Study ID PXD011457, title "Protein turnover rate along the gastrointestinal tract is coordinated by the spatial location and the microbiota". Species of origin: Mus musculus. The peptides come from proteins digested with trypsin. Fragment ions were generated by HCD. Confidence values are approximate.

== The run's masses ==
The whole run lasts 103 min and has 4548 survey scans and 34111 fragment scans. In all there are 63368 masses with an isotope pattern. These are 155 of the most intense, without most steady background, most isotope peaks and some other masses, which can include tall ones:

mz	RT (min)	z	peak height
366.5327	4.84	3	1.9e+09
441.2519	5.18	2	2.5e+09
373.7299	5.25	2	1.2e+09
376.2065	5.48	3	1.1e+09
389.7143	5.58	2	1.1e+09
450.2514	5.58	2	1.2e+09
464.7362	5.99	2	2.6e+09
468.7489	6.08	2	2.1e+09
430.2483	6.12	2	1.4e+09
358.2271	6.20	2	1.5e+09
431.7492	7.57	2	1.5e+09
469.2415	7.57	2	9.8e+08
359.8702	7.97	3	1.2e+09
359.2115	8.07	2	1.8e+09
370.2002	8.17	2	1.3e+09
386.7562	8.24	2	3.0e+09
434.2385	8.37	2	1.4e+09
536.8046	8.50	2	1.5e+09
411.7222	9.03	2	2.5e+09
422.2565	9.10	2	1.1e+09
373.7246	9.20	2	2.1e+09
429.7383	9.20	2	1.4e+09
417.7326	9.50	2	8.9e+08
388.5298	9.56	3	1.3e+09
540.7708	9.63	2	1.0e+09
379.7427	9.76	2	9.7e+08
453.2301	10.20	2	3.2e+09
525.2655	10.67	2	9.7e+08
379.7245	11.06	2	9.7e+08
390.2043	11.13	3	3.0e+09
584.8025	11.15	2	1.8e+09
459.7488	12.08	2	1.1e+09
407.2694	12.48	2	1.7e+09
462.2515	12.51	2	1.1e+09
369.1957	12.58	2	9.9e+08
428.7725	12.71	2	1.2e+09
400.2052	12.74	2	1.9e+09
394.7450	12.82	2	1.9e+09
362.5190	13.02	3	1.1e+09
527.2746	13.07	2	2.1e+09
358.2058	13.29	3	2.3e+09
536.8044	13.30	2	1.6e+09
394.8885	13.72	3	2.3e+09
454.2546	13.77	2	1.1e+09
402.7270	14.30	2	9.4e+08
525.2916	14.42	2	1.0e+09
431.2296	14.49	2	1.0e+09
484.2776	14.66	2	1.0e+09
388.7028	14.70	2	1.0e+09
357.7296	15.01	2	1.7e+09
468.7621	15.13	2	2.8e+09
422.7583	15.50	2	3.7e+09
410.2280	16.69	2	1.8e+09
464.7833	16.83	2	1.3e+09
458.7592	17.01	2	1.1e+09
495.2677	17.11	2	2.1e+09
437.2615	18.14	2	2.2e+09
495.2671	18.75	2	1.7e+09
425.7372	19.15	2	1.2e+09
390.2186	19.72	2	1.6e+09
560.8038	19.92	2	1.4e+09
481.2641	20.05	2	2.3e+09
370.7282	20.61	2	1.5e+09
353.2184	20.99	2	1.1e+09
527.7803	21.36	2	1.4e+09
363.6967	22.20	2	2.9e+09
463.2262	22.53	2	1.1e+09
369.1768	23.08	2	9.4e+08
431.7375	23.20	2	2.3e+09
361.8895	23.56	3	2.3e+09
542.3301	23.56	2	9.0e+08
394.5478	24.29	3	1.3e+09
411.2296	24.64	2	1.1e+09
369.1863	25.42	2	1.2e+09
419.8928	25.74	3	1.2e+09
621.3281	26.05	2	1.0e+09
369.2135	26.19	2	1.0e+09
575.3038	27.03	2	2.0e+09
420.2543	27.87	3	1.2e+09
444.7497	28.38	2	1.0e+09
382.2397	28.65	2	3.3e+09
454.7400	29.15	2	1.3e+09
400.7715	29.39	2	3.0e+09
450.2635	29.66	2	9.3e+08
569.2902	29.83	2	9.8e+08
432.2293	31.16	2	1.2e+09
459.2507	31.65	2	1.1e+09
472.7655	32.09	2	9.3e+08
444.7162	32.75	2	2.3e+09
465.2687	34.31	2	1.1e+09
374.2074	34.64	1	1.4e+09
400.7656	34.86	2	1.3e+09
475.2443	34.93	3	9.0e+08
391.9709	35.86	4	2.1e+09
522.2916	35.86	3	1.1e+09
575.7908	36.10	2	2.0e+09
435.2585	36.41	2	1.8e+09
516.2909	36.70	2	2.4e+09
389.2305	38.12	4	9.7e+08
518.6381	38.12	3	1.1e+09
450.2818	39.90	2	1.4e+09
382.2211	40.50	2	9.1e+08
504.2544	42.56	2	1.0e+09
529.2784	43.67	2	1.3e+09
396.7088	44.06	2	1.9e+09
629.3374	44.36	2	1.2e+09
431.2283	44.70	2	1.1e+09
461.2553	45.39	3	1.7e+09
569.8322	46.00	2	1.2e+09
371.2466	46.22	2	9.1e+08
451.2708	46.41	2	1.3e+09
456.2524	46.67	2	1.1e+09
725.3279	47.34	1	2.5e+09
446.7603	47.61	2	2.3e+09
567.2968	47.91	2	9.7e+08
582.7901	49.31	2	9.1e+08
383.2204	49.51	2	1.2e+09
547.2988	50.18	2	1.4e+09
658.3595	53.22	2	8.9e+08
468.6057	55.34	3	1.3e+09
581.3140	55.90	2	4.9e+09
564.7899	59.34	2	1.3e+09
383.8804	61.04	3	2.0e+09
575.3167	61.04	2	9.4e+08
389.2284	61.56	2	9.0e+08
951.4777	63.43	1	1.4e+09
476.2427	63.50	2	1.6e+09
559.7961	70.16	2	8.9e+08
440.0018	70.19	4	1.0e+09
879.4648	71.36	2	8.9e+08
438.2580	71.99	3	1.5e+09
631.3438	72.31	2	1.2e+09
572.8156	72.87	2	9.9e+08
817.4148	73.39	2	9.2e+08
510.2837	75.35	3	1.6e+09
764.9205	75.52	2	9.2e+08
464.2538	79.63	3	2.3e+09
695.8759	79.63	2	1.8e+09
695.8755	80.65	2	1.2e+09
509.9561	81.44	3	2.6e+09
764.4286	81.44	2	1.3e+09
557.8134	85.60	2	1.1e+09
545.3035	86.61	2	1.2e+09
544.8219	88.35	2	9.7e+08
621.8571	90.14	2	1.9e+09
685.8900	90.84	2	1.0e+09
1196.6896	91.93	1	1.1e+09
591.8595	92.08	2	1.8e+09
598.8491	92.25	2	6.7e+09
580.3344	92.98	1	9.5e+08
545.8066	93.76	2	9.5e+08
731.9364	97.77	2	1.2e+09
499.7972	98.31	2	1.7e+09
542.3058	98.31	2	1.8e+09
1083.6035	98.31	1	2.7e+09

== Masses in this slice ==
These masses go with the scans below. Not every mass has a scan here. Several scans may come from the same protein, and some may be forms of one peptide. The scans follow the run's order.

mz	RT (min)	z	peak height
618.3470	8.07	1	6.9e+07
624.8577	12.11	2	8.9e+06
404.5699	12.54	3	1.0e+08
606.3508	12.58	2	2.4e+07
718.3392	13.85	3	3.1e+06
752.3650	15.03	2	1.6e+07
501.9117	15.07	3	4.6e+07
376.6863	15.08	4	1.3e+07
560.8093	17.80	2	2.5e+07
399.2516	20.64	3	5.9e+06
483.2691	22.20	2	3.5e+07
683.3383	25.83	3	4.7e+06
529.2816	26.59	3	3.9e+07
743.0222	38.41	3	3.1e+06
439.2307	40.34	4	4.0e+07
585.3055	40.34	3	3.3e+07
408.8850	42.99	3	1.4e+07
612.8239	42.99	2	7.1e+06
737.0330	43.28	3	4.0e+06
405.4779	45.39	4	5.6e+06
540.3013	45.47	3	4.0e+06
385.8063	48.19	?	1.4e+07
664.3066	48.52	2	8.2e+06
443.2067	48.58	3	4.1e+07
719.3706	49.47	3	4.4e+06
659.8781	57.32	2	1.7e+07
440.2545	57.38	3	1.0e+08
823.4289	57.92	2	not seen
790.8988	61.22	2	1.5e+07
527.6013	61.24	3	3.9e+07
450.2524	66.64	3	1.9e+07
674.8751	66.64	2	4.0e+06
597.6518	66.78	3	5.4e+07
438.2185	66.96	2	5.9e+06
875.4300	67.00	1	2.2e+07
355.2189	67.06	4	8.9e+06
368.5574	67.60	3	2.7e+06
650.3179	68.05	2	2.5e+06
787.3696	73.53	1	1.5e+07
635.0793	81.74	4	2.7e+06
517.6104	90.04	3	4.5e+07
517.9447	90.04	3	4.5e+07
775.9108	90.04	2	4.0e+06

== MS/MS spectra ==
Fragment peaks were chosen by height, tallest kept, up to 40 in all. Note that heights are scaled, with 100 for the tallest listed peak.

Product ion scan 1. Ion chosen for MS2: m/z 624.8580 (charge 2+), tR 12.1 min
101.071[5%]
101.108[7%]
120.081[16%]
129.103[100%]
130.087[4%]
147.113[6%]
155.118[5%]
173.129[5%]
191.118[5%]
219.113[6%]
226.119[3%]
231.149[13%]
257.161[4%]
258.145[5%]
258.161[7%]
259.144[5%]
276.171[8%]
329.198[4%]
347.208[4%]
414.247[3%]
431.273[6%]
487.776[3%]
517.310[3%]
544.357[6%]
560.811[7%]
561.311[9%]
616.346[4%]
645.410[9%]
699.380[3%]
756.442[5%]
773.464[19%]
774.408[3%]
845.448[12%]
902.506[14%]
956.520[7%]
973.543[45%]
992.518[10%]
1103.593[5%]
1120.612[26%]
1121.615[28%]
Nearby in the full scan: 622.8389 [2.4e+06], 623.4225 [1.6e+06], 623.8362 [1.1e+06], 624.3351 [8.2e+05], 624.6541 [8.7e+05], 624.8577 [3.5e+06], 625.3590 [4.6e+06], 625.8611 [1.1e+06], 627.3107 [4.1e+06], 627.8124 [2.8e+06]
Peak assignments: 147.11 [y1] | 431.27 [y3] | 544.36 [y4] | 645.41 [y5] | 773.46 [y6] | 902.51 [y7] | 973.54 [y8] | 1120.61 [y9] | 560.81 [y9++] | 276.17 [b2] | 347.21 [b3] | 487.78 [b8++] | 129.10 [y1-H2O] | 130.09 [y1-NH3] | 257.16 [y2-H2O] | 258.15 [y2-NH3] | 414.25 [y3-NH3] | 756.44 [y6-NH3] | 1103.59 [y9-NH3] | 258.16 [b2-H2O] | 259.14 [b2-NH3] | 329.20 [b3-H2O] | 101.11 [a1] | 616.35 [precursor-NH3++] | 191.12 [FA-CO internal] | 219.11 [FA internal] | 101.07 [Q immonium] | 120.08 [F immonium] | 561.31 [y9++ iso1] | 1121.62 [y9 iso1]
Potential peptides:
1) KFAEQTLRQK | 0.99

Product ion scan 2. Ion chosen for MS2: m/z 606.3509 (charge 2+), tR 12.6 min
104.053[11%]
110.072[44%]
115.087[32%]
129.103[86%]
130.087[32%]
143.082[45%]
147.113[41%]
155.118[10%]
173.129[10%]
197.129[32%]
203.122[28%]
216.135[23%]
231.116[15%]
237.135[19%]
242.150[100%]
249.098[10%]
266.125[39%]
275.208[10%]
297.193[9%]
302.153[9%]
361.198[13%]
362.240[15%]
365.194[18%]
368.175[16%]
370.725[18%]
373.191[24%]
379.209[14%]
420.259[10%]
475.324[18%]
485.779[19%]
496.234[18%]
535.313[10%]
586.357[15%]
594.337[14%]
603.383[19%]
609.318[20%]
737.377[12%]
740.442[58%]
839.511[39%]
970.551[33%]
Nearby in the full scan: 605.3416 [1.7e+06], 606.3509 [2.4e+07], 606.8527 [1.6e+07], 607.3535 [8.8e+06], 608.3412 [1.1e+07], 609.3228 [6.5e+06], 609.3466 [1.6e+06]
Peak assignments: 147.11 [y1] | 275.21 [y2] | 362.24 [y3] | 475.32 [y4] | 603.38 [y5] | 740.44 [y6] | 370.73 [y6++] | 839.51 [y7] | 420.26 [y7++] | 970.55 [y8] | 485.78 [y8++] | 535.31 [y9++] | 143.08 [b2] | 242.15 [b3] | 373.19 [b4] | 609.32 [b6] | 737.38 [b7] | 129.10 [y1-H2O] | 130.09 [y1-NH3] | 586.36 [y5-NH3] | 115.09 [a2] | 203.12 [VM-CO internal] | 216.14 [SK internal] | 231.12 [VM internal] | 237.14 [VH internal] | 266.13 [HQ internal] | 302.15 [AVM internal] | 365.19 [VHQ internal] | 368.18 [MVH internal] | 379.21 [HQL internal] | 496.23 [MVHQ internal] | 104.05 [M immonium] | 110.07 [H immonium]
Potential peptides:
1) AAVMVHQLSKK | 0.99

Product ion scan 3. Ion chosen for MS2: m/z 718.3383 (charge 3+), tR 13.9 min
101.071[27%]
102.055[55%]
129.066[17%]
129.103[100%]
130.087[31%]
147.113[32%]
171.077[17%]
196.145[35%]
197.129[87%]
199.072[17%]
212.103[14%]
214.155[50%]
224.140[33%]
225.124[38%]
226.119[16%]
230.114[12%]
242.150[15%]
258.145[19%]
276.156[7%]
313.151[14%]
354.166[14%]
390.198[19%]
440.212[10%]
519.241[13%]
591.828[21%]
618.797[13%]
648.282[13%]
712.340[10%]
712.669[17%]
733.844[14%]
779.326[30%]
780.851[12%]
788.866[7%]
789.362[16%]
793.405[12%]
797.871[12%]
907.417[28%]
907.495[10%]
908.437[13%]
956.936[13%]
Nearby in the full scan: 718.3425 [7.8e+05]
Peak assignments: 147.11 [y1] | 276.16 [y2] | 390.20 [y3] | 519.24 [y4] | 648.28 [y5] | 779.33 [y6] | 907.42 [y7] | 618.80 [y10++] | 733.84 [y12++] | 797.87 [y13++] | 242.15 [b2] | 129.10 [y1-H2O] | 130.09 [y1-NH3] | 258.15 [y2-H2O] | 788.87 [y13-H2O++] | 789.36 [y13-NH3++] | 224.14 [b2-H2O] | 225.12 [b2-NH3] | 354.17 [b3-NH3] | 440.21 [b4-H2O] | 101.07 [a1] | 214.16 [a2] | 712.34 [precursor-H2O+++] | 712.67 [precursor-NH3+++] | 212.10 [TQ-H2O internal] | 230.11 [TQ internal] | 102.06 [E immonium]
Potential peptides:
1) QLESTQTESNKKMEENEK | 0.99

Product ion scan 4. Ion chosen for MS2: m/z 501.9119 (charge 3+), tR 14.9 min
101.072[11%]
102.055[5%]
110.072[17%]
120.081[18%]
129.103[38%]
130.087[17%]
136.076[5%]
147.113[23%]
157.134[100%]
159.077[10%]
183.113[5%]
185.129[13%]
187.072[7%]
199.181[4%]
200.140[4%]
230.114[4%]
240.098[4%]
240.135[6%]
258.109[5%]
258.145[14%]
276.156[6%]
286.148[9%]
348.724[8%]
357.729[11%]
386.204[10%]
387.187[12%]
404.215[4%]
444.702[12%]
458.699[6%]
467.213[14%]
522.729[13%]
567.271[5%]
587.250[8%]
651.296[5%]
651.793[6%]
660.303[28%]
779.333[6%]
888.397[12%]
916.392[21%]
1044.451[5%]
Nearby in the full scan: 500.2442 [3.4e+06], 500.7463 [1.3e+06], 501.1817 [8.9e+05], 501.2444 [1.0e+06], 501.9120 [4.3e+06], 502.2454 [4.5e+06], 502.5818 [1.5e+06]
Peak assignments: 147.11 [y1] | 276.16 [y2] | 404.22 [y3] | 567.27 [y9++] | 660.30 [y11++] | 185.13 [b2] | 129.10 [y1-H2O] | 130.09 [y1-NH3] | 258.15 [y2-H2O] | 386.20 [y3-H2O] | 387.19 [y3-NH3] | 651.30 [y11-H2O++] | 651.79 [y11-NH3++] | 157.13 [a2] | 159.08 [GE-CO internal] | 187.07 [GE internal] | 230.11 [QE-CO internal] | 240.10 [QE-H2O internal] | 258.11 [QE internal] | 101.07 [Q immonium] | 102.06 [E immonium] | 110.07 [H immonium] | 120.08 [F immonium]
Potential peptides:
1) AIGEFDRSSHQEK | 0.90

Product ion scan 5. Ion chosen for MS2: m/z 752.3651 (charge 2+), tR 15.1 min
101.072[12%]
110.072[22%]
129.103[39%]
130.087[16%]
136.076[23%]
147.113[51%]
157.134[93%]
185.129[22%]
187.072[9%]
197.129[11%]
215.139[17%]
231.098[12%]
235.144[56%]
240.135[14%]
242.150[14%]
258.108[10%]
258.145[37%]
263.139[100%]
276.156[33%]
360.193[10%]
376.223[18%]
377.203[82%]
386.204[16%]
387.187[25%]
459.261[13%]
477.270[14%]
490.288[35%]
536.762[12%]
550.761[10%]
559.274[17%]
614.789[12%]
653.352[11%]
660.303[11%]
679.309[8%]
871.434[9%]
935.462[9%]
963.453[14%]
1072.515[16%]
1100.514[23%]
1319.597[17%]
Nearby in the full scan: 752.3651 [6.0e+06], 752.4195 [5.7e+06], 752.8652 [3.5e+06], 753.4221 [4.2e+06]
The same neutral mass as scan 4, in a different charge state and at about the same time. Shared peaks include scan 4's b2, y1, y2 and y11++.
Peak assignments: 147.11 [y1] | 276.16 [y2] | 871.43 [y7] | 1319.60 [y11] | 660.30 [y11++] | 185.13 [b2] | 242.15 [b3] | 963.45 [b9] | 1100.51 [b10] | 550.76 [b10++] | 614.79 [b11++] | 679.31 [b12++] | 129.10 [y1-H2O] | 130.09 [y1-NH3] | 258.15 [y2-H2O] | 386.20 [y3-H2O] | 387.19 [y3-NH3] | 157.13 [a2] | 935.46 [a9] | 1072.52 [a10] | 187.07 [GE internal] | 258.11 [QE internal] | 101.07 [Q immonium] | 110.07 [H immonium]
Potential peptides:
1) AIGEFDRSSHQEK | 0.99

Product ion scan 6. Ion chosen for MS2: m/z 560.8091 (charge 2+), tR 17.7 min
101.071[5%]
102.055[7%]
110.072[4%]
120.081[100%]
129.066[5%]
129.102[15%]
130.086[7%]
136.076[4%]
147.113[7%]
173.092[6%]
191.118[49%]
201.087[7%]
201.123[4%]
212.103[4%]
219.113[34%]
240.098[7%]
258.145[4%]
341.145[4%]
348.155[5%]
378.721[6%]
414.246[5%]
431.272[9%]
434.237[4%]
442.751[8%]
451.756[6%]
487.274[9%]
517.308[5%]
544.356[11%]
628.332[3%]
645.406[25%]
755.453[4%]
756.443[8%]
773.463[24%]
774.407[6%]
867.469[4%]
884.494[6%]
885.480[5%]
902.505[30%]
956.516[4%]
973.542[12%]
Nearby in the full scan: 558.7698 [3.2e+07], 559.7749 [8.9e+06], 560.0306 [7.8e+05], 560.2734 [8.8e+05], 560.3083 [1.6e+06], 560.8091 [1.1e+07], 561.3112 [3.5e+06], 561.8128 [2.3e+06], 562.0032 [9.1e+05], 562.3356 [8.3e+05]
Against scan 1, this peptide measures about 128.10 Da lighter. The peaks in common include scan 1's y1, y3, y4, y5, y6, y7 and y8. Moved by the same mass: that scan's b3 to 219.11 (b2 here).
Peak assignments: 147.11 [y1] | 431.27 [y3] | 544.36 [y4] | 645.41 [y5] | 773.46 [y6] | 902.51 [y7] | 451.76 [y7++] | 973.54 [y8] | 487.27 [y8++] | 219.11 [b2] | 348.16 [b3] | 129.10 [y1-H2O] | 130.09 [y1-NH3] | 258.15 [y2-NH3] | 414.25 [y3-NH3] | 755.45 [y6-H2O] | 756.44 [y6-NH3] | 378.72 [y6-NH3++] | 884.49 [y7-H2O] | 885.48 [y7-NH3] | 442.75 [y7-H2O++] | 956.52 [y8-NH3] | 191.12 [a2] | 173.09 [AE-CO internal] | 201.09 [AE internal] | 101.07 [Q immonium] | 102.06 [E immonium] | 120.08 [F immonium]
Potential peptides:
1) FAEQTLRQK | 0.99

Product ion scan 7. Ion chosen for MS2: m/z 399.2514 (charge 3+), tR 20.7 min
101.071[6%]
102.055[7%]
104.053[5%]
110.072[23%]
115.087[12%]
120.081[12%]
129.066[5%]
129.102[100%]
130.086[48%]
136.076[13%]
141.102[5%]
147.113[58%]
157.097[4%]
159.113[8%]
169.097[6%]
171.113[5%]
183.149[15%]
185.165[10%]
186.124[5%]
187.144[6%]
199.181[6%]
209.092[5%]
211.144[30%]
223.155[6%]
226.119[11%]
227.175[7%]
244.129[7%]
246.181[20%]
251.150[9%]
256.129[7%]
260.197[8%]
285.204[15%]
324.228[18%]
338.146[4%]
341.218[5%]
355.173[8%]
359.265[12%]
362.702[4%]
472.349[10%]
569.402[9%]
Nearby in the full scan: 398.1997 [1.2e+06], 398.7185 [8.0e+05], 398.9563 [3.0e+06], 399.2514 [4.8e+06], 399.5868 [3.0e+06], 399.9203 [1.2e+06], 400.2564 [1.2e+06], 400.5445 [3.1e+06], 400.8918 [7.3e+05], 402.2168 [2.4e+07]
Peak assignments: 147.11 [y1] | 246.18 [y2] | 359.27 [y3] | 472.35 [y4] | 569.40 [y5] | 285.20 [y5++] | 244.13 [b2] | 362.70 [b7++] | 129.10 [y1-H2O] | 130.09 [y1-NH3] | 226.12 [b2-H2O] | 256.13 [PAS internal] | 324.23 [PLI internal]
Potential peptides:
1) DKKPASPLIVK | 0.99

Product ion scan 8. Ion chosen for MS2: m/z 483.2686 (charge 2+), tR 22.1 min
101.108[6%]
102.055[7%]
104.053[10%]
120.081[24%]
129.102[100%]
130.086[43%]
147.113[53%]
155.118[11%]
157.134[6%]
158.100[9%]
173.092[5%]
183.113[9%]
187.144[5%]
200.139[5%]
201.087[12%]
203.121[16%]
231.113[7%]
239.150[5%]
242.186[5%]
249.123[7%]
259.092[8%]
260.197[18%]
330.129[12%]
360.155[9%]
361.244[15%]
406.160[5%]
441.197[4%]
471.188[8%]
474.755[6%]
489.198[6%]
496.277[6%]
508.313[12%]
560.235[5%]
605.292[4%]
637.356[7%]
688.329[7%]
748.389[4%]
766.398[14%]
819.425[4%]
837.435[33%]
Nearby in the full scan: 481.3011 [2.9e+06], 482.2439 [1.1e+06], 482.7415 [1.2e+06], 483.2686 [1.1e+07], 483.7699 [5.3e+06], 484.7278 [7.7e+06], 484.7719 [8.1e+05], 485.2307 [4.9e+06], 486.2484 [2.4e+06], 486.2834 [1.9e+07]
Peak assignments: 147.11 [y1] | 260.20 [y2] | 361.24 [y3] | 508.31 [y4] | 637.36 [y5] | 766.40 [y6] | 837.44 [y7] | 200.14 [b2] | 605.29 [b5] | 819.43 [b7] | 129.10 [y1-H2O] | 130.09 [y1-NH3] | 242.19 [y2-H2O] | 748.39 [y6-H2O] | 183.11 [b2-NH3] | 441.20 [b4-NH3] | 688.33 [b6-H2O] | 101.11 [a1] | 474.76 [precursor-NH3++] | 173.09 [AE-CO internal] | 201.09 [AE internal] | 231.11 [FT-H2O internal] | 249.12 [FT internal] | 259.09 [EE internal] | 330.13 [AEE internal] | 406.16 [EEF internal] | 102.06 [E immonium] | 120.08 [F immonium]
Potential peptides:
1) KAEEFTLK | 0.99

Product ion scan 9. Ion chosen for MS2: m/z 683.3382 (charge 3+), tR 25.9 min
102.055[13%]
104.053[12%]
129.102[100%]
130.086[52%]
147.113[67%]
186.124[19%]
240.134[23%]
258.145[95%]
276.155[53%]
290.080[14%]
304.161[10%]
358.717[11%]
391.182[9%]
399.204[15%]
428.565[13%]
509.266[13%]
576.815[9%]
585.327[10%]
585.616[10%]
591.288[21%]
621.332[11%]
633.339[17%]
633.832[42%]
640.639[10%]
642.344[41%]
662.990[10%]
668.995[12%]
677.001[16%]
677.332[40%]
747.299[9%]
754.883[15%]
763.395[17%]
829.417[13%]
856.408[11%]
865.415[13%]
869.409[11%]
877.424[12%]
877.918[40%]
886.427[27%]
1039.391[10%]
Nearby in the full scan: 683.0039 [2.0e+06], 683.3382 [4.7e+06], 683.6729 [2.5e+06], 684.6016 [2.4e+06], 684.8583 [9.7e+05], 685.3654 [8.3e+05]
Peak assignments: 147.11 [y1] | 276.16 [y2] | 391.18 [y3] | 591.29 [y5] | 829.42 [b7] | 886.43 [b8] | 129.10 [y1-H2O] | 130.09 [y1-NH3] | 258.15 [y2-H2O] | 869.41 [b8-NH3] | 877.42 [b16-H2O++] | 877.92 [b16-NH3++] | 677.00 [precursor-H2O+++] | 677.33 [precursor-NH3+++] | 102.06 [E immonium] | 104.05 [M immonium]
Potential peptides:
1) KDVMLQNGETPKDLSDEK as its M+1 isotope | 0.85

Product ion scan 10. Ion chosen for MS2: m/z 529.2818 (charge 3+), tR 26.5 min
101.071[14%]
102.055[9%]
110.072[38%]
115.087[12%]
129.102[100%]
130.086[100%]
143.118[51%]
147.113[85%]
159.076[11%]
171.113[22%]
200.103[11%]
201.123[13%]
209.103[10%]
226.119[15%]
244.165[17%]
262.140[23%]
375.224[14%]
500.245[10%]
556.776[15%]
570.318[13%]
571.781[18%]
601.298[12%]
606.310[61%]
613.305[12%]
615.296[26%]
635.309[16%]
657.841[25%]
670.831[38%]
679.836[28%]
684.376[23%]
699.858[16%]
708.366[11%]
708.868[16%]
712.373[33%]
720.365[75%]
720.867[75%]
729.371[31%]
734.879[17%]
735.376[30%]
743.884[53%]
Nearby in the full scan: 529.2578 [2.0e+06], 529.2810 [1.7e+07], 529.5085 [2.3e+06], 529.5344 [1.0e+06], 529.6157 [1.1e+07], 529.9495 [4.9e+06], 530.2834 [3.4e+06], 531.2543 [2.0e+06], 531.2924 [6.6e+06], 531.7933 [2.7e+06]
Peak assignments: 147.11 [y1] | 262.14 [y2] | 375.22 [y3] | 708.37 [y12++] | 743.88 [y13++] | 171.11 [b2] | 712.37 [b7] | 606.31 [b11++] | 720.37 [b13++] | 129.10 [y1-H2O] | 130.09 [y1-NH3] | 699.86 [y12-NH3++] | 734.88 [y13-H2O++] | 735.38 [y13-NH3++] | 143.12 [a2] | 684.38 [a7] | 200.10 [AQ internal] | 500.25 [VERD internal] | 101.07 [Q immonium] | 102.06 [E immonium] | 708.87 [y12++ iso1] | 720.87 [b13++ iso1]
Potential peptides:
1) VAQRAGEVERDLDK | 0.90

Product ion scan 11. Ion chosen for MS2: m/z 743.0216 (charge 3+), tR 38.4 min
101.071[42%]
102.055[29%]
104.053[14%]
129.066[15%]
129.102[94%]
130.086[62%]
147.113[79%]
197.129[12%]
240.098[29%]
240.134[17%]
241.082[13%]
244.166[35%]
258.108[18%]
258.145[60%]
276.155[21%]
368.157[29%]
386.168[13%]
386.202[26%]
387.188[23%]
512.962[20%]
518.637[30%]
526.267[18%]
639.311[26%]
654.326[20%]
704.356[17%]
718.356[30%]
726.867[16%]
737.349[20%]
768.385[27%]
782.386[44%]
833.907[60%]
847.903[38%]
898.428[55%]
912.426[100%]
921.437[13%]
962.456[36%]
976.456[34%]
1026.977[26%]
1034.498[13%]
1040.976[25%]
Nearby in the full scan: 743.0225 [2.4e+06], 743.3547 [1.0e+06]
Peak assignments: 147.11 [y1] | 276.16 [y2] | 639.31 [b5] | 526.27 [b8++] | 654.33 [b10++] | 718.36 [b11++] | 782.39 [b12++] | 847.90 [b13++] | 912.43 [b14++] | 976.46 [b15++] | 1040.98 [b16++] | 129.10 [y1-H2O] | 130.09 [y1-NH3] | 258.15 [y2-H2O] | 386.20 [y3-H2O] | 387.19 [y3-NH3] | 1034.50 [b8-NH3] | 197.13 [a2] | 737.35 [precursor-NH3+++] | 240.10 [EQ-H2O internal] | 258.11 [EQ internal] | 368.16 [EQQ-H2O internal] | 386.17 [EQQ internal] | 101.07 [Q immonium] | 102.06 [E immonium] | 104.05 [M immonium]
Potential peptides:
1) [-17.0265]-QLREEQQRQQQQMEQEK | 0.99

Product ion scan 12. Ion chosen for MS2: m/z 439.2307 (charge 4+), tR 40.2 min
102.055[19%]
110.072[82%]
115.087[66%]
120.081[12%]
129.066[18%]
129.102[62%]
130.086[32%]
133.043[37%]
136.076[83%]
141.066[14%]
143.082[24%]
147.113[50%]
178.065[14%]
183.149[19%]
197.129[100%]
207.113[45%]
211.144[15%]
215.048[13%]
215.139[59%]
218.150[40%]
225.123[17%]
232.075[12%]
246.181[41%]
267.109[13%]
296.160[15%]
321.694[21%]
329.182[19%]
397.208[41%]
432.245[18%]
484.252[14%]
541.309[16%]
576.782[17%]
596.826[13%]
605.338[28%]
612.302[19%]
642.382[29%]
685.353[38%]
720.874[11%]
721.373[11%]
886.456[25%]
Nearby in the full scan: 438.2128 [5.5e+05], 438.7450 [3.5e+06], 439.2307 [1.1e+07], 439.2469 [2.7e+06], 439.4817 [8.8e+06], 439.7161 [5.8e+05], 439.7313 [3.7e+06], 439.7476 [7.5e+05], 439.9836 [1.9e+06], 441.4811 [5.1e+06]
Peak assignments: 147.11 [y1] | 218.15 [y2] | 484.25 [y4] | 541.31 [y9++] | 605.34 [y10++] | 685.35 [y11++] | 720.87 [y12++] | 129.10 [y1-H2O] | 130.09 [y1-NH3] | 329.18 [y3-H2O] | 596.83 [y10-NH3++] | 225.12 [b2-H2O] | 296.16 [b3-H2O] | 102.06 [a1] | 215.14 [a2] | 110.07 [H immonium] | 133.04 [C(cam) immonium] | 721.37 [y12++ iso1]
Potential peptides:
1) ELAAC[+57.0215]QLRISQHEAK | 0.99

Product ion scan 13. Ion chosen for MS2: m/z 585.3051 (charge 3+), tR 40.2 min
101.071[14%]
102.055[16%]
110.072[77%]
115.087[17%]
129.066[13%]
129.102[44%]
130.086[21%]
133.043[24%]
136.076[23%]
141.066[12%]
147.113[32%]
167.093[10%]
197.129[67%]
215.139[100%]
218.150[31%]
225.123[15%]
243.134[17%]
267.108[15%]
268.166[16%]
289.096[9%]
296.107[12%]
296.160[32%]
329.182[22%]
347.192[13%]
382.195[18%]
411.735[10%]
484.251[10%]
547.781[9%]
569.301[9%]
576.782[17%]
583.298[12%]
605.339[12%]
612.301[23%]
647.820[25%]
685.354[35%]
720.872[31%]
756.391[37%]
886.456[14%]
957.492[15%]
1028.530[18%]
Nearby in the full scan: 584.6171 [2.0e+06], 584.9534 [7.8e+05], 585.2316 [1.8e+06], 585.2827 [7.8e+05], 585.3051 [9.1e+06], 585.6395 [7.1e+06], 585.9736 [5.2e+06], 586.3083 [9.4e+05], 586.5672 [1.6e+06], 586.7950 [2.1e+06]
Same neutral mass as scan 12, at another charge and at about the same time. Shared peaks include scan 12's y1, y2, y4, y10++, y11++ and y12++.
Peak assignments: 147.11 [y1] | 218.15 [y2] | 347.19 [y3] | 484.25 [y4] | 605.34 [y10++] | 685.35 [y11++] | 720.87 [y12++] | 756.39 [y13++] | 243.13 [b2] | 129.10 [y1-H2O] | 130.09 [y1-NH3] | 329.18 [y3-H2O] | 225.12 [b2-H2O] | 296.16 [b3-H2O] | 102.06 [a1] | 215.14 [a2] | 267.11 [HE internal] | 289.10 [C[+57.0215]Q internal] | 101.07 [Q immonium] | 110.07 [H immonium] | 133.04 [C(cam) immonium]
Potential peptides:
1) ELAAC[+57.0215]QLRISQHEAK | 0.99

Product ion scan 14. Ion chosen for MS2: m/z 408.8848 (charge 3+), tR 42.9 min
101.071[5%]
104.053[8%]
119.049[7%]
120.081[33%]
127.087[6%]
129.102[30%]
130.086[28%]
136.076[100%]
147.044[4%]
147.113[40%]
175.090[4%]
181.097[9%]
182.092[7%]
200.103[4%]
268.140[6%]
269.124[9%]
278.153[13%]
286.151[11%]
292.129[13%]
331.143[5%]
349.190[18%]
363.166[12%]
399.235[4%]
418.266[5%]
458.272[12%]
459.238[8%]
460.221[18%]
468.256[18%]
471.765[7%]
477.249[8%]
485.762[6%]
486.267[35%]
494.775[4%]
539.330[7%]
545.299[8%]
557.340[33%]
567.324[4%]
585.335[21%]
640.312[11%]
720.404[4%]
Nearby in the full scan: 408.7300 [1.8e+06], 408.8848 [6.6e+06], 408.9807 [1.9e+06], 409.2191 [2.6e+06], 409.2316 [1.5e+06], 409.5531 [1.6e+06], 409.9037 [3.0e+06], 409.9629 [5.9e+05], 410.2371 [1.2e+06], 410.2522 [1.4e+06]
Peak assignments: 147.11 [y1] | 278.15 [y2] | 349.19 [y3] | 477.25 [y4] | 640.31 [y5] | 286.15 [b2] | 399.24 [b3] | 486.27 [b4] | 585.34 [b5] | 129.10 [y1-H2O] | 130.09 [y1-NH3] | 459.24 [y4-H2O] | 460.22 [y4-NH3] | 268.14 [b2-H2O] | 269.12 [b2-NH3] | 468.26 [b4-H2O] | 567.32 [b5-H2O] | 458.27 [a4] | 557.34 [a5] | 200.10 [QA internal] | 292.13 [YQ internal] | 331.14 [QAM internal] | 363.17 [YQA internal] | 101.07 [Q immonium] | 104.05 [M immonium] | 136.08 [Y immonium]
Potential peptides:
1) ERLSVYQAMK | 0.99

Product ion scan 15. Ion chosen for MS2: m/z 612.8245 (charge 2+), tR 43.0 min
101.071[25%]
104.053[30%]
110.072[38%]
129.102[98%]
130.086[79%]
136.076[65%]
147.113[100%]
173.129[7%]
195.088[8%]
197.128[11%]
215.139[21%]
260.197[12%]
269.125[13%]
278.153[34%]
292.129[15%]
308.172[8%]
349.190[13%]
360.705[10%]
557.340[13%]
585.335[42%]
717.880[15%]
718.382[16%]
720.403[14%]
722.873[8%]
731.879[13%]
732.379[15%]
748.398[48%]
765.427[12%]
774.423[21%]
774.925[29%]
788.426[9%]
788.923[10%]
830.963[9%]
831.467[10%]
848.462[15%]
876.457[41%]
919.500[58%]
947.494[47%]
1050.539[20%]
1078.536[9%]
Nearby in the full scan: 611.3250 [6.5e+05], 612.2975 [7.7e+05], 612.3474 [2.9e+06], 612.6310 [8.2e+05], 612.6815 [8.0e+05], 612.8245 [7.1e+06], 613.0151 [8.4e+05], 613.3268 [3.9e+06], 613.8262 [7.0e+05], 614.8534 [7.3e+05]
The same neutral mass as scan 14, in a different charge state and at about the same time. The peaks in common include that scan's b5, y1, y2 and y3.
Peak assignments: 147.11 [y1] | 278.15 [y2] | 349.19 [y3] | 585.34 [b5] | 748.40 [b6] | 876.46 [b7] | 947.49 [b8] | 1078.54 [b9] | 129.10 [y1-H2O] | 130.09 [y1-NH3] | 269.13 [b2-NH3] | 557.34 [a5] | 720.40 [a6] | 848.46 [a7] | 919.50 [a8] | 1050.54 [a9] | 292.13 [YQ internal] | 101.07 [Q immonium] | 104.05 [M immonium] | 136.08 [Y immonium]
Potential peptides:
1) ERLSVYQAMK | 0.99

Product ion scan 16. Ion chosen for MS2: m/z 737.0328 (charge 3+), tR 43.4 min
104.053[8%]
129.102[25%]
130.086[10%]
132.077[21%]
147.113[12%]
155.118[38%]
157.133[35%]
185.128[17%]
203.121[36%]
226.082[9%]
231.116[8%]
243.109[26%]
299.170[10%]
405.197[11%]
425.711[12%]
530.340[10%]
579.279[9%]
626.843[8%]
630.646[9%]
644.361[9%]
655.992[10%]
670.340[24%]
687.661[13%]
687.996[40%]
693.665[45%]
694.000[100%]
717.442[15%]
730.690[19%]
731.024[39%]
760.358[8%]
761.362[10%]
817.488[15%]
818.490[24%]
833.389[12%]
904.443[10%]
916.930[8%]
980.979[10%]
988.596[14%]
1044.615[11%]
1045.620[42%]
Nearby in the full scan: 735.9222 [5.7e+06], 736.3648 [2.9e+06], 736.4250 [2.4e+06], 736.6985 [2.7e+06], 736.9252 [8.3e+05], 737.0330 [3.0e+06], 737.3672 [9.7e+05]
Peak assignments: 147.11 [y1] | 904.44 [y8] | 231.12 [b2] | 425.71 [b6++] | 760.36 [b12++] | 129.10 [y1-H2O] | 130.09 [y1-NH3] | 833.39 [b6-NH3] | 203.12 [a2] | 730.69 [precursor-NH3+++] | 104.05 [M immonium] | 731.02 [precursor-NH3+++ iso1]
Potential peptides:
1) VMC[+57.0215]RFRPLNESEVNRGDK as its M+2 isotope | 0.90

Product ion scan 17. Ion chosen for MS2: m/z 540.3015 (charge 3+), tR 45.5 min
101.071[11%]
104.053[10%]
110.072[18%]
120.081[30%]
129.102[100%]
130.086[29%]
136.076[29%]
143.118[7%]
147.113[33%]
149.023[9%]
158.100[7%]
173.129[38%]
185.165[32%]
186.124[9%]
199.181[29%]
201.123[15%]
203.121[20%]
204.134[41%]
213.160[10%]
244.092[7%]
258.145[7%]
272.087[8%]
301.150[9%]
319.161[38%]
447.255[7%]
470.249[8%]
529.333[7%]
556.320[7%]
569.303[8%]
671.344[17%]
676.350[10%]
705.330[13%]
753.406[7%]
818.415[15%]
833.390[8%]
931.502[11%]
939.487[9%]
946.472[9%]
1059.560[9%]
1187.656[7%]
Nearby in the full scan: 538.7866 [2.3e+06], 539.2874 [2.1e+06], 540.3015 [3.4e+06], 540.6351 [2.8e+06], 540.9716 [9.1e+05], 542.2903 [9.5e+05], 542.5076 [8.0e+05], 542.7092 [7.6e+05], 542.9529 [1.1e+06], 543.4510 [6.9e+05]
Peak assignments: 147.11 [y1] | 204.13 [y2] | 319.16 [y3] | 447.26 [y4] | 753.41 [y13++] | 931.50 [b8] | 1059.56 [b9] | 129.10 [y1-H2O] | 130.09 [y1-NH3] | 186.12 [y2-H2O] | 301.15 [y3-H2O] | 199.18 [a2] | 101.07 [Q immonium] | 120.08 [F immonium]
Potential peptides:
1) ILSRAQFDQLKDGK | 0.98

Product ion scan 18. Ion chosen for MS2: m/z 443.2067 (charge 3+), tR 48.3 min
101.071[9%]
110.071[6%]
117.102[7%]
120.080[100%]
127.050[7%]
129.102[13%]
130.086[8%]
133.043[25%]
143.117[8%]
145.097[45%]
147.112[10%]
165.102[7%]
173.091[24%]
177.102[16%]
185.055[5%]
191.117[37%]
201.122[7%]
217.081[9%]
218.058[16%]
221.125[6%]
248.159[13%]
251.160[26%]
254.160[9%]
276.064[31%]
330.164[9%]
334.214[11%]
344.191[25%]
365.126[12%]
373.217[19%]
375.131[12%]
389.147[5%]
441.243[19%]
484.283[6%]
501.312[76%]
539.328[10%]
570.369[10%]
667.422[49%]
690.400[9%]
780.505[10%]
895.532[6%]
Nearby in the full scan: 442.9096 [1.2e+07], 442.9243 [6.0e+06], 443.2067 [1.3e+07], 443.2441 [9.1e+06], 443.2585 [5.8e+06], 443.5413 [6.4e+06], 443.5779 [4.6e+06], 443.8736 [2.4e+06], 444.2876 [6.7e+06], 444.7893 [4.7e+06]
Peak assignments: 147.11 [y1] | 248.16 [y2] | 501.31 [y4] | 251.16 [y4++] | 129.10 [y1-H2O] | 130.09 [y1-NH3] | 484.28 [y4-NH3] | 191.12 [a2] | 365.13 [FC[+57.0215]G internal] | 120.08 [F immonium] | 133.04 [C(cam) immonium]
Potential peptides:
1) AFC[+57.0215]GFEDPRTK | 0.90
Looks chimeric with: TAVC[+57.0215]DIPPRGLK/3 at m/z 442.91, with 173.09 [b2] | 570.37 [y5] | 667.42 [y6] | 780.51 [y7] | 895.53 [y8]

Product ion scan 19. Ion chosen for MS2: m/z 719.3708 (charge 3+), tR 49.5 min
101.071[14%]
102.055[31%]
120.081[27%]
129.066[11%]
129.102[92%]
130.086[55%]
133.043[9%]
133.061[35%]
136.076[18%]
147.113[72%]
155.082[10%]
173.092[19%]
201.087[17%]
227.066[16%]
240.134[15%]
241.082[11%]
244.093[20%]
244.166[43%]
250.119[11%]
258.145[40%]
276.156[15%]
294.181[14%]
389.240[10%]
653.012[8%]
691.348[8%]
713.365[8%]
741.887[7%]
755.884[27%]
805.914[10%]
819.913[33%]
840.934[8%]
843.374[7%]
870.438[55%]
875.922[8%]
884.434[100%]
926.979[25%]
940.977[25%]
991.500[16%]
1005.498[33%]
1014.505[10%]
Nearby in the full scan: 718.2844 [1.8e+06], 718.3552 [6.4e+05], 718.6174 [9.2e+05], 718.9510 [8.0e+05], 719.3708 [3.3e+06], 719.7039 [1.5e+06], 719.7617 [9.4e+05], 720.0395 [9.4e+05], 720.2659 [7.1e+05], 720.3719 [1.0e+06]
Peak assignments: 147.11 [y1] | 276.16 [y2] | 389.24 [y3] | 201.09 [b2] | 755.88 [b13++] | 819.91 [b14++] | 884.43 [b15++] | 940.98 [b16++] | 1005.50 [b17++] | 129.10 [y1-H2O] | 130.09 [y1-NH3] | 258.15 [y2-H2O] | 875.92 [b15-NH3++] | 173.09 [a2] | 713.37 [precursor-H2O+++] | 101.07 [Q immonium] | 102.06 [E immonium]
Potential peptides:
1) AEEQAVRQRELAEQELEK | 0.90

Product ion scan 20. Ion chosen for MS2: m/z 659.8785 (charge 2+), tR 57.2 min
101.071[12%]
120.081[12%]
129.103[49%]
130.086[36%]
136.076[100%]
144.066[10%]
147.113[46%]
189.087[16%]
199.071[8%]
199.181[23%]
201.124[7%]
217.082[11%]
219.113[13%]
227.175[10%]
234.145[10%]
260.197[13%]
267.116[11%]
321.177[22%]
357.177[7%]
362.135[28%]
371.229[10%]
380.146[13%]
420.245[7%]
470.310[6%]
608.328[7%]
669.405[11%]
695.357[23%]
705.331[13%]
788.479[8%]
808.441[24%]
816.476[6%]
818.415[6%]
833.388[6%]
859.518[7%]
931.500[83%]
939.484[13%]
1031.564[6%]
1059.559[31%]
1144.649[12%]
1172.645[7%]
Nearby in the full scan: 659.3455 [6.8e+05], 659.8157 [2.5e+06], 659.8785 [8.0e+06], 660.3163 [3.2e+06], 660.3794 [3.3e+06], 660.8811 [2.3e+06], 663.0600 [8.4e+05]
Relative to scan 17, this peptide measures about 300.14 Da lighter. The peaks in common include that scan's b8, b9 and y1.
Peak assignments: 147.11 [y1] | 260.20 [y2] | 227.18 [b2] | 470.31 [b4] | 669.41 [b6] | 816.48 [b7] | 931.50 [b8] | 1059.56 [b9] | 1172.65 [b10] | 129.10 [y1-H2O] | 130.09 [y1-NH3] | 371.23 [y3-NH3] | 199.18 [a2] | 788.48 [a7] | 1031.56 [a9] | 1144.65 [a10] | 357.18 [DQL internal] | 101.07 [Q immonium] | 120.08 [F immonium]
Potential peptides:
1) ILSRAQFDQLK | 0.99
Looks chimeric with: DTYMLSSTVSSK/2 at m/z 659.81, with 217.08 [b2] | 234.15 [y2] | 321.18 [y3] | 380.15 [b3] | 420.25 [y4] | 608.33 [y6] | 695.36 [y7] | 808.44 [y8] | 939.48 [y9]

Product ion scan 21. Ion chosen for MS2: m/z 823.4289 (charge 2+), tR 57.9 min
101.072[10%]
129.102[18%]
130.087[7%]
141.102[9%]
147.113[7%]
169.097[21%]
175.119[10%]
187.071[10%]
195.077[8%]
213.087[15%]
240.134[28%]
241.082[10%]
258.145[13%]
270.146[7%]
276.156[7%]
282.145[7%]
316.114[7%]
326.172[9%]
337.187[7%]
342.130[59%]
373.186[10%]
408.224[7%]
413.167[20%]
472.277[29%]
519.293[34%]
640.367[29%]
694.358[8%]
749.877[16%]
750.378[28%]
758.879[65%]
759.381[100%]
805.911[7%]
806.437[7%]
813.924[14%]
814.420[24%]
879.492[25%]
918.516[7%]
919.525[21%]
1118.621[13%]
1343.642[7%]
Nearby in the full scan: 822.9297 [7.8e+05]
Peak assignments: no ion series assigned
Potential peptides: no reliable match

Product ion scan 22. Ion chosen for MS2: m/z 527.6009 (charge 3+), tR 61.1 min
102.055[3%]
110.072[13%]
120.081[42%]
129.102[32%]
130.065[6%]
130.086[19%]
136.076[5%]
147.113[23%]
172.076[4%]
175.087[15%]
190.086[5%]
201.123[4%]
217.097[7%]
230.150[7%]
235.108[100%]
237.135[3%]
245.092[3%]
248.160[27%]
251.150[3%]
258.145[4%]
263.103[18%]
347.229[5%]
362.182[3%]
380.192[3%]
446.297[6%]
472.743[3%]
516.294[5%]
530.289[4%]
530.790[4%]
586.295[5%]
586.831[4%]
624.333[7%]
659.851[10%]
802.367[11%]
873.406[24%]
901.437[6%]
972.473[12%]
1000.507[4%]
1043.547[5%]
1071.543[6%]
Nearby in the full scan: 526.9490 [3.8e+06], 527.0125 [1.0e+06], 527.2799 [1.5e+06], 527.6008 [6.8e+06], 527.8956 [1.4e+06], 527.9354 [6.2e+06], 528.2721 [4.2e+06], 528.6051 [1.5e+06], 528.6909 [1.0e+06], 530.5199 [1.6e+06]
Peak assignments: 147.11 [y1] | 248.16 [y2] | 347.23 [y3] | 446.30 [y4] | 516.29 [y9++] | 624.33 [y11++] | 659.85 [y12++] | 263.10 [b2] | 129.10 [y1-H2O] | 130.09 [y1-NH3] | 230.15 [y2-H2O] | 245.09 [b2-H2O] | 235.11 [a2] | 201.12 [VT internal] | 102.06 [E immonium] | 120.08 [F immonium]
Potential peptides:
1) DFASESRVQDVVTK | 0.99

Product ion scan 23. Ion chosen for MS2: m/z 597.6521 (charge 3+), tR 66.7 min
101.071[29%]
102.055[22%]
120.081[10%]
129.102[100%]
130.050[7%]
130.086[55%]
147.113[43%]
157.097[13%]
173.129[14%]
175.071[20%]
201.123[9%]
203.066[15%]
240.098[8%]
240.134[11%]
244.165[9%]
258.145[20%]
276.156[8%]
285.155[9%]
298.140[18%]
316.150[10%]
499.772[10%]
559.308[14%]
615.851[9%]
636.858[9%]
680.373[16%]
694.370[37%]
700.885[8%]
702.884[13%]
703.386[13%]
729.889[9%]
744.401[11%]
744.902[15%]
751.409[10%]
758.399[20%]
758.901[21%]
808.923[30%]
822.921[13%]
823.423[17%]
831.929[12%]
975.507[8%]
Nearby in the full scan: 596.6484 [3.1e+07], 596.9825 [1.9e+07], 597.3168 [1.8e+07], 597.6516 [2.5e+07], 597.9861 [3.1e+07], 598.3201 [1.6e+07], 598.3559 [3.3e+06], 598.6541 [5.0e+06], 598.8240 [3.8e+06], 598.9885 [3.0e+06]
Peak assignments: 147.11 [y1] | 276.16 [y2] | 559.31 [y13+++] | 203.07 [b2] | 316.15 [b3] | 499.77 [b8++] | 694.37 [b11++] | 758.40 [b12++] | 822.92 [b13++] | 129.10 [y1-H2O] | 130.09 [y1-NH3] | 258.15 [y2-H2O] | 729.89 [y11-NH3++] | 298.14 [b3-H2O] | 175.07 [a2] | 101.07 [Q immonium] | 102.06 [E immonium] | 120.08 [F immonium] | 758.90 [b12++ iso1] | 823.42 [b13++ iso1]
Potential peptides:
1) DSLLQRERFIEQEK | 0.90

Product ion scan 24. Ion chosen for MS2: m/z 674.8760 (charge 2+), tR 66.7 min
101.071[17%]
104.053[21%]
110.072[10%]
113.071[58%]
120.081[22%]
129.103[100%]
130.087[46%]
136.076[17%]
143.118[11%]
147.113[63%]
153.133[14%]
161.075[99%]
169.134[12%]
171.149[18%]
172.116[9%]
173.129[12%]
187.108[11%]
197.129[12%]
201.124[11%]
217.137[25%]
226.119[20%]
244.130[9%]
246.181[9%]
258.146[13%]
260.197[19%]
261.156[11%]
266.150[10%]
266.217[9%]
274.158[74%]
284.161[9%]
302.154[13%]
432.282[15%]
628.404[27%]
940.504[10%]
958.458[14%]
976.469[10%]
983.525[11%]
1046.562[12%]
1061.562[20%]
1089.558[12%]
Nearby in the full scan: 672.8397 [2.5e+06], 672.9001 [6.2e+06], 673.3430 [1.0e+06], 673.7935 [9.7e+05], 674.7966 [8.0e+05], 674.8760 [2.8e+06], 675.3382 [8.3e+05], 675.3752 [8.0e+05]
Peak assignments: 147.11 [y1] | 260.20 [y2] | 976.47 [b9] | 1089.56 [b10] | 129.10 [y1-H2O] | 130.09 [y1-NH3] | 958.46 [b9-H2O] | 1061.56 [a10] | 104.05 [M immonium]
Potential peptides:
1) KRAAEMMASLLK | 0.90

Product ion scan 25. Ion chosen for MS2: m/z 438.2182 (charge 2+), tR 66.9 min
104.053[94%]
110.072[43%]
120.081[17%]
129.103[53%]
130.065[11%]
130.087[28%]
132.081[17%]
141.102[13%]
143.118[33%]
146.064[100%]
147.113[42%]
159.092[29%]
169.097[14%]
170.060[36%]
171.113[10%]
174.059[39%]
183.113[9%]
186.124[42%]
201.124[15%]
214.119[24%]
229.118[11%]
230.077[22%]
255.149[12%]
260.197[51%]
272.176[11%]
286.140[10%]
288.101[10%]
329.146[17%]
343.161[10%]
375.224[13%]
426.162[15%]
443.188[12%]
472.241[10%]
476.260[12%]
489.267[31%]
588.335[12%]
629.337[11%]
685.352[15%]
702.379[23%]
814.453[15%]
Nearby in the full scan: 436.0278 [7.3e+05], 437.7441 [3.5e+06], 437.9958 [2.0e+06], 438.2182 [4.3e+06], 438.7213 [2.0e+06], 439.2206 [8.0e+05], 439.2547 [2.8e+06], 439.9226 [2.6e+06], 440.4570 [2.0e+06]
Peak assignments: 147.11 [y1] | 260.20 [y2] | 375.22 [y3] | 489.27 [y4] | 588.34 [y5] | 702.38 [y6] | 174.06 [b1] | 288.10 [b2] | 129.10 [y1-H2O] | 130.09 [y1-NH3] | 472.24 [y4-NH3] | 685.35 [y6-NH3] | 146.06 [a1] | 186.12 [NV-CO internal] | 201.12 [DL-CO internal] | 214.12 [NV internal] | 229.12 [DL internal] | 230.08 [ND internal] | 329.15 [VND internal] | 343.16 [NDL internal] | 443.19 [NVND internal] | 104.05 [M immonium]
Potential peptides:
1) [+42.0106]-MNVNDLK | 0.99

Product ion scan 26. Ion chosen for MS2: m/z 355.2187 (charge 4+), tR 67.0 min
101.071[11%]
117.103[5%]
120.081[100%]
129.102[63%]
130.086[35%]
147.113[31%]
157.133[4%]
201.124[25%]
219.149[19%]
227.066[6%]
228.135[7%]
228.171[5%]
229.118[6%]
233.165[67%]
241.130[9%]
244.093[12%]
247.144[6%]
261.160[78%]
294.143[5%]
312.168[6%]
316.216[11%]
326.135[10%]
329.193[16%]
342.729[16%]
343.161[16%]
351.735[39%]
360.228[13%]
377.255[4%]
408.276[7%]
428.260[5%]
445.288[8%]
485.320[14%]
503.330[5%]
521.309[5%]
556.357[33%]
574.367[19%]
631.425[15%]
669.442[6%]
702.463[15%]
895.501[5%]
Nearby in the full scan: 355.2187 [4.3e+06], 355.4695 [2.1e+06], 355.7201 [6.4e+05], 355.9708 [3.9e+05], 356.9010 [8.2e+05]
Peak assignments: 147.11 [y1] | 631.43 [y5] | 316.22 [y5++] | 702.46 [y6] | 351.74 [y6++] | 408.28 [y7++] | 261.16 [b2] | 360.23 [b3] | 129.10 [y1-H2O] | 130.09 [y1-NH3] | 342.73 [y6-H2O++] | 521.31 [y9-NH3++] | 233.17 [a2] | 201.12 [DL-CO internal] | 219.15 [FV-CO internal] | 228.14 [VQ internal] | 228.17 [VK internal] | 229.12 [DL internal] | 244.09 [QD internal] | 247.14 [FV internal] | 329.19 [ATR internal] | 343.16 [VQD internal] | 428.26 [ATRV internal] | 485.32 [TRVK internal] | 101.07 [Q immonium] | 120.08 [F immonium]
Potential peptides:
1) LFVQDLATRVKK | 0.99

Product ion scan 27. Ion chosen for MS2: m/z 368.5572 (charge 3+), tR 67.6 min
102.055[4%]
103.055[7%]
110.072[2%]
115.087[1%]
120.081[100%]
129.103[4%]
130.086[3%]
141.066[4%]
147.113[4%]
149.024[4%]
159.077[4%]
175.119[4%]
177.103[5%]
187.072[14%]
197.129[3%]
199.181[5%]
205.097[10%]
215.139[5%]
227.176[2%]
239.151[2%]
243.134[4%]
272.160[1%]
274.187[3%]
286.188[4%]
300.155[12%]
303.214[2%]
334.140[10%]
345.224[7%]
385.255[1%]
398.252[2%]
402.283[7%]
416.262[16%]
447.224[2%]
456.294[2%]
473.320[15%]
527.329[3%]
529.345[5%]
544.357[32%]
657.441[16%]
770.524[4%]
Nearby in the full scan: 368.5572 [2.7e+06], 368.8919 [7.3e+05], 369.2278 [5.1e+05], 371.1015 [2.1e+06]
Peak assignments: 147.11 [y1] | 303.21 [y2] | 402.28 [y3] | 473.32 [y4] | 544.36 [y5] | 657.44 [y6] | 770.52 [y7] | 205.10 [b2] | 334.14 [b3] | 447.22 [b4] | 129.10 [y1-H2O] | 130.09 [y1-NH3] | 286.19 [y2-NH3] | 385.26 [y3-NH3] | 456.29 [y4-NH3] | 527.33 [y5-NH3] | 177.10 [a2] | 159.08 [GE-CO internal] | 187.07 [GE internal] | 199.18 [LL-CO internal] | 215.14 [EL-CO internal] | 227.18 [LL internal] | 243.13 [EL internal] | 300.16 [GEL internal] | 398.25 [AAVR internal] | 102.06 [E immonium] | 120.08 [F immonium]
Potential peptides:
1) FGELLAAVRK | 0.99

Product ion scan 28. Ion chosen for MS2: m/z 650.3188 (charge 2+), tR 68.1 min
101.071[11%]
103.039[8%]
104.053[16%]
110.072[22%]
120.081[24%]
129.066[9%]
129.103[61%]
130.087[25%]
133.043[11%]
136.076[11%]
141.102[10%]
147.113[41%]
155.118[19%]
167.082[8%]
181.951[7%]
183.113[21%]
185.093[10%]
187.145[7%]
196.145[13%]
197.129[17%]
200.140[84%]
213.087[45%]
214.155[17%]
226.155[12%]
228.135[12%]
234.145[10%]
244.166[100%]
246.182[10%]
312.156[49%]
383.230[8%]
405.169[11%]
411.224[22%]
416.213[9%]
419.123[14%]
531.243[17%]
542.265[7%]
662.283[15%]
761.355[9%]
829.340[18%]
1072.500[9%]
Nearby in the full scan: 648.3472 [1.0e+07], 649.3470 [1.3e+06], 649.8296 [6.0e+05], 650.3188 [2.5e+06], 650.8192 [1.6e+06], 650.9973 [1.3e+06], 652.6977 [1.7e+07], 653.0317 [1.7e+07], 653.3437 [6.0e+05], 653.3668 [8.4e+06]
Peak assignments: 147.11 [y1] | 244.17 [y2] | 416.21 [y4] | 531.24 [y5] | 662.28 [y6] | 761.36 [y7] | 1072.50 [y10] | 228.14 [b2] | 129.10 [y1-H2O] | 130.09 [y1-NH3] | 226.16 [y2-H2O] | 200.14 [a2] | 185.09 [PD-CO internal] | 213.09 [PD internal] | 312.16 [PDV internal] | 411.22 [PDVV internal] | 419.12 [MN[+0.9840]GD internal] | 542.27 [PDVVM internal] | 104.05 [M immonium]
Potential peptides:
1) NLPDVVMN[+0.9840]GDPK | 0.99

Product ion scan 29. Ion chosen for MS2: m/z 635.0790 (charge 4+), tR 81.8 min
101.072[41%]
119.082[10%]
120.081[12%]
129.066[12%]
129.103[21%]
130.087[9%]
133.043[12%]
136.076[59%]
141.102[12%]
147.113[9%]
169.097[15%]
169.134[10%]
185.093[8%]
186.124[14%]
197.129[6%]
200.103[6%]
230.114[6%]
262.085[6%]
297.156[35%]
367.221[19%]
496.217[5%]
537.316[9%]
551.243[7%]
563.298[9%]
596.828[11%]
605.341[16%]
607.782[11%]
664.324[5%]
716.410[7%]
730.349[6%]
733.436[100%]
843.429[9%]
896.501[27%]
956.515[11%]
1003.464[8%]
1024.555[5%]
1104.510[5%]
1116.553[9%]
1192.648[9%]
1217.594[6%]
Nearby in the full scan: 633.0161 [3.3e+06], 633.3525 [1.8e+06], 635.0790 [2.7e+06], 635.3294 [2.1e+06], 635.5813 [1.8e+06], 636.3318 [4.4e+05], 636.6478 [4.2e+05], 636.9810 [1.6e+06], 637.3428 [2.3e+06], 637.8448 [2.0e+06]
Peak assignments: 147.11 [y1] | 537.32 [y4] | 733.44 [y6] | 367.22 [y6++] | 896.50 [y7] | 1024.56 [y8] | 1192.65 [y10] | 596.83 [y10++] | 129.07 [b2] | 230.11 [b3] | 129.10 [y1-H2O] | 130.09 [y1-NH3] | 716.41 [y6-NH3] | 551.24 [b11-H2O++] | 607.78 [b12-H2O++] | 664.32 [b13-H2O++] | 101.07 [a2] | 141.10 [PA-CO internal] | 169.10 [PA internal] | 169.13 [PV-CO internal] | 197.13 [PV internal] | 200.10 [QA internal] | 262.09 [TC[+57.0215] internal] | 297.16 [PAQ internal] | 120.08 [F immonium] | 133.04 [C(cam) immonium] | 136.08 [Y immonium]
Potential peptides:
1) GATC[+57.0215]SSEARQALLPAQYPVSRFK | 0.90

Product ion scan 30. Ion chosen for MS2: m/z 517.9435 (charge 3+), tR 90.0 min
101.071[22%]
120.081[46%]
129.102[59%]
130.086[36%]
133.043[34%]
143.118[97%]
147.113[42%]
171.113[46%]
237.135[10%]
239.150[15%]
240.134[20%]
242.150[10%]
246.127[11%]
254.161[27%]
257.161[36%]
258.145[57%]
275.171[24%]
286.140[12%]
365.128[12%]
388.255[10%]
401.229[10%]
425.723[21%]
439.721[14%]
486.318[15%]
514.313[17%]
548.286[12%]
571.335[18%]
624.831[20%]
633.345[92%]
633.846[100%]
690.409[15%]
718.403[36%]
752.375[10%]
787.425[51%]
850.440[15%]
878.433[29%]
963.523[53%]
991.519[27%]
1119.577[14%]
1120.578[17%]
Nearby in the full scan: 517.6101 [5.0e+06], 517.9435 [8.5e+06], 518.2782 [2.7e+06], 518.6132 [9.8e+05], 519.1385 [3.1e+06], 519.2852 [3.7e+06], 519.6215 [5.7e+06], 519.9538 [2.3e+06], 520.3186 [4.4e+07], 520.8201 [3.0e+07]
Peak assignments: 147.11 [y1] | 275.17 [y2] | 388.26 [y3] | 548.29 [y4] | 752.38 [y6] | 633.35 [y10++] | 171.11 [b2] | 286.14 [b3] | 129.10 [y1-H2O] | 130.09 [y1-NH3] | 257.16 [y2-H2O] | 624.83 [y10-NH3++] | 143.12 [a2] | 258.15 [a3] | 242.15 [IQ internal] | 254.16 [PR internal] | 365.13 [GFC[+57.0215] internal] | 401.23 [PRF internal] | 514.31 [PRFI internal] | 571.34 [PRFIG internal] | 718.40 [PRFIGF internal] | 101.07 [Q immonium] | 120.08 [F immonium] | 133.04 [C(cam) immonium] | 633.85 [y10++ iso1]
Potential peptides:
1) VADPRFIGFC[+57.0215]IQK as its M+1 isotope | 0.99

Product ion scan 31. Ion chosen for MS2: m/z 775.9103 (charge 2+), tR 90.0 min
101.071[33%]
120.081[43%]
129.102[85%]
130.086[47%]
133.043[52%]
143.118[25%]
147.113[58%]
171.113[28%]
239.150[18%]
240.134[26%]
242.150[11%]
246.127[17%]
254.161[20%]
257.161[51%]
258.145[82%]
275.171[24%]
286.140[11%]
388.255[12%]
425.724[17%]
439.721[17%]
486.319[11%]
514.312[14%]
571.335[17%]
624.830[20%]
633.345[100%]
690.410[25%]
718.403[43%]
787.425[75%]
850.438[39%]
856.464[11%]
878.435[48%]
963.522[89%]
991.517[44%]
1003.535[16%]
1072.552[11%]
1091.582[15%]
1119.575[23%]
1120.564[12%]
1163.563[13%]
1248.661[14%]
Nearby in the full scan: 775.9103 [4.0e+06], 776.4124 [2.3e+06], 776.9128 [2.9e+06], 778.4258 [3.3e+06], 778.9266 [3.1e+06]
Peak assignments: 147.11 [y1] | 275.17 [y2] | 388.26 [y3] | 633.35 [y10++] | 171.11 [b2] | 286.14 [b3] | 856.46 [b8] | 1003.54 [b9] | 1163.56 [b10] | 129.10 [y1-H2O] | 130.09 [y1-NH3] | 257.16 [y2-H2O] | 1248.66 [y10-NH3] | 624.83 [y10-NH3++] | 143.12 [a2] | 258.15 [a3] | 514.31 [PRFI internal] | 571.34 [PRFIG internal] | 718.40 [PRFIGF internal] | 101.07 [Q immonium] | 120.08 [F immonium] | 133.04 [C(cam) immonium]
Potential peptides:
1) VADPRFIGFC[+57.0215]IQK | 0.99

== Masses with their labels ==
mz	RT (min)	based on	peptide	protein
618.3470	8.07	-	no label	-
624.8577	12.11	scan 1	KFAEQTLRQK	Plec
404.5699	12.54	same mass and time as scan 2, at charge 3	AAVMVHQLSKK	Ctnnb1
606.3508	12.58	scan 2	AAVMVHQLSKK	Ctnnb1
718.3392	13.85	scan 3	QLESTQTESNKKMEENEK	Kif5b
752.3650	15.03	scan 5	AIGEFDRSSHQEK	Uap1
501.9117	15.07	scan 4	AIGEFDRSSHQEK	Uap1
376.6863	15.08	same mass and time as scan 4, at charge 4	AIGEFDRSSHQEK	Uap1
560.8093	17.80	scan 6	FAEQTLRQK	Plec
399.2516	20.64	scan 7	DKKPASPLIVK	Gprin3
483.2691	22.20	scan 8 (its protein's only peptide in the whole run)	KAEEFTLK	Ube2l6 (rests on one peptide)
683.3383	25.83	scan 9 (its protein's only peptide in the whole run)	KDVMLQNGETPKDLSDEK as its M+1 isotope	Chd4 (rests on one peptide)
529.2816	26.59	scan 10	VAQRAGEVERDLDK	Plec
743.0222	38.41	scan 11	[-17.0265]-QLREEQQRQQQQMEQEK	Plec
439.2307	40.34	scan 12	ELAAC[+57.0215]QLRISQHEAK	Kif5b
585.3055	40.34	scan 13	ELAAC[+57.0215]QLRISQHEAK	Kif5b
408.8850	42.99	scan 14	ERLSVYQAMK	Plec
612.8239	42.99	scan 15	ERLSVYQAMK	Plec
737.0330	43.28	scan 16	VMC[+57.0215]RFRPLNESEVNRGDK as its M+2 isotope	Kif5b
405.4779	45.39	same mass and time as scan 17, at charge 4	ILSRAQFDQLKDGK	Plec
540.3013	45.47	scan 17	ILSRAQFDQLKDGK	Plec
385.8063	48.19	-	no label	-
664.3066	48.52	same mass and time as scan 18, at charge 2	AFC[+57.0215]GFEDPRTK	Plec
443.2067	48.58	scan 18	AFC[+57.0215]GFEDPRTK	Plec
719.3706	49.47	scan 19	AEEQAVRQRELAEQELEK	Plec
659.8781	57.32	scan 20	ILSRAQFDQLK	Plec
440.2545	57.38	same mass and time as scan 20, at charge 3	ILSRAQFDQLK	Plec
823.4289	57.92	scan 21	no label	-
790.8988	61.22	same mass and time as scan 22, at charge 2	DFASESRVQDVVTK	Trap1
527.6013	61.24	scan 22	DFASESRVQDVVTK	Trap1
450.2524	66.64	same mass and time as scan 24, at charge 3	KRAAEMMASLLK	Kif5b
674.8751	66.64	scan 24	KRAAEMMASLLK	Kif5b
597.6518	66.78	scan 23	DSLLQRERFIEQEK	Plec
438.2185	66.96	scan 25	[+42.0106]-MNVNDLK	Uap1
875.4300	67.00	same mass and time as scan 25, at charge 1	[+42.0106]-MNVNDLK	Uap1
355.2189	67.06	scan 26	LFVQDLATRVKK	Kif5b
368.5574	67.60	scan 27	FGELLAAVRK	Trim16
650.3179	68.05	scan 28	NLPDVVMN[+0.9840]GDPK	Nfs1
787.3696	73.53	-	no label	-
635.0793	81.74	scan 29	GATC[+57.0215]SSEARQALLPAQYPVSRFK	Gprin3
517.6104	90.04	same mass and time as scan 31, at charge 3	VADPRFIGFC[+57.0215]IQK	Uap1
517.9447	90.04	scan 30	VADPRFIGFC[+57.0215]IQK as its M+1 isotope	Uap1
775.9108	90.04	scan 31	VADPRFIGFC[+57.0215]IQK	Uap1

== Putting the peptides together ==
- Scans 1, 6, 10, 11, 14, 15, 17, 18, 19, 20 and 23: 10 peptides of Plectin (Plec, Q9QXS1). These scans cover residues 579-592, 1824-1841, 2317-2326, 2645-2658, 2674-2690, 3466-3479, 4089-4098 and 4499-4509 of its 4691 residues.
- Scans 3, 12, 13, 16, 24 and 26: 5 peptides of Kinesin-1 heavy chain (Kif5b, Q61768). These scans cover residues 11-28, 549-560, 610-642 and 802-813 of its 963 residues.
- Scans 4, 5, 25, 30 and 31: 3 peptides of UDP-N-acetylhexosamine pyrophosphorylase (Uap1, Q91YN5). These scans cover residues 1-7, 52-64 and 259-271 of its 522 residues.
- Scans 7 and 29: 2 peptides of G protein-regulated inducer of neurite outgrowth 3 (Gprin3, Q8BWS5). These scans cover residues 265-287 and 526-536 of its 763 residues.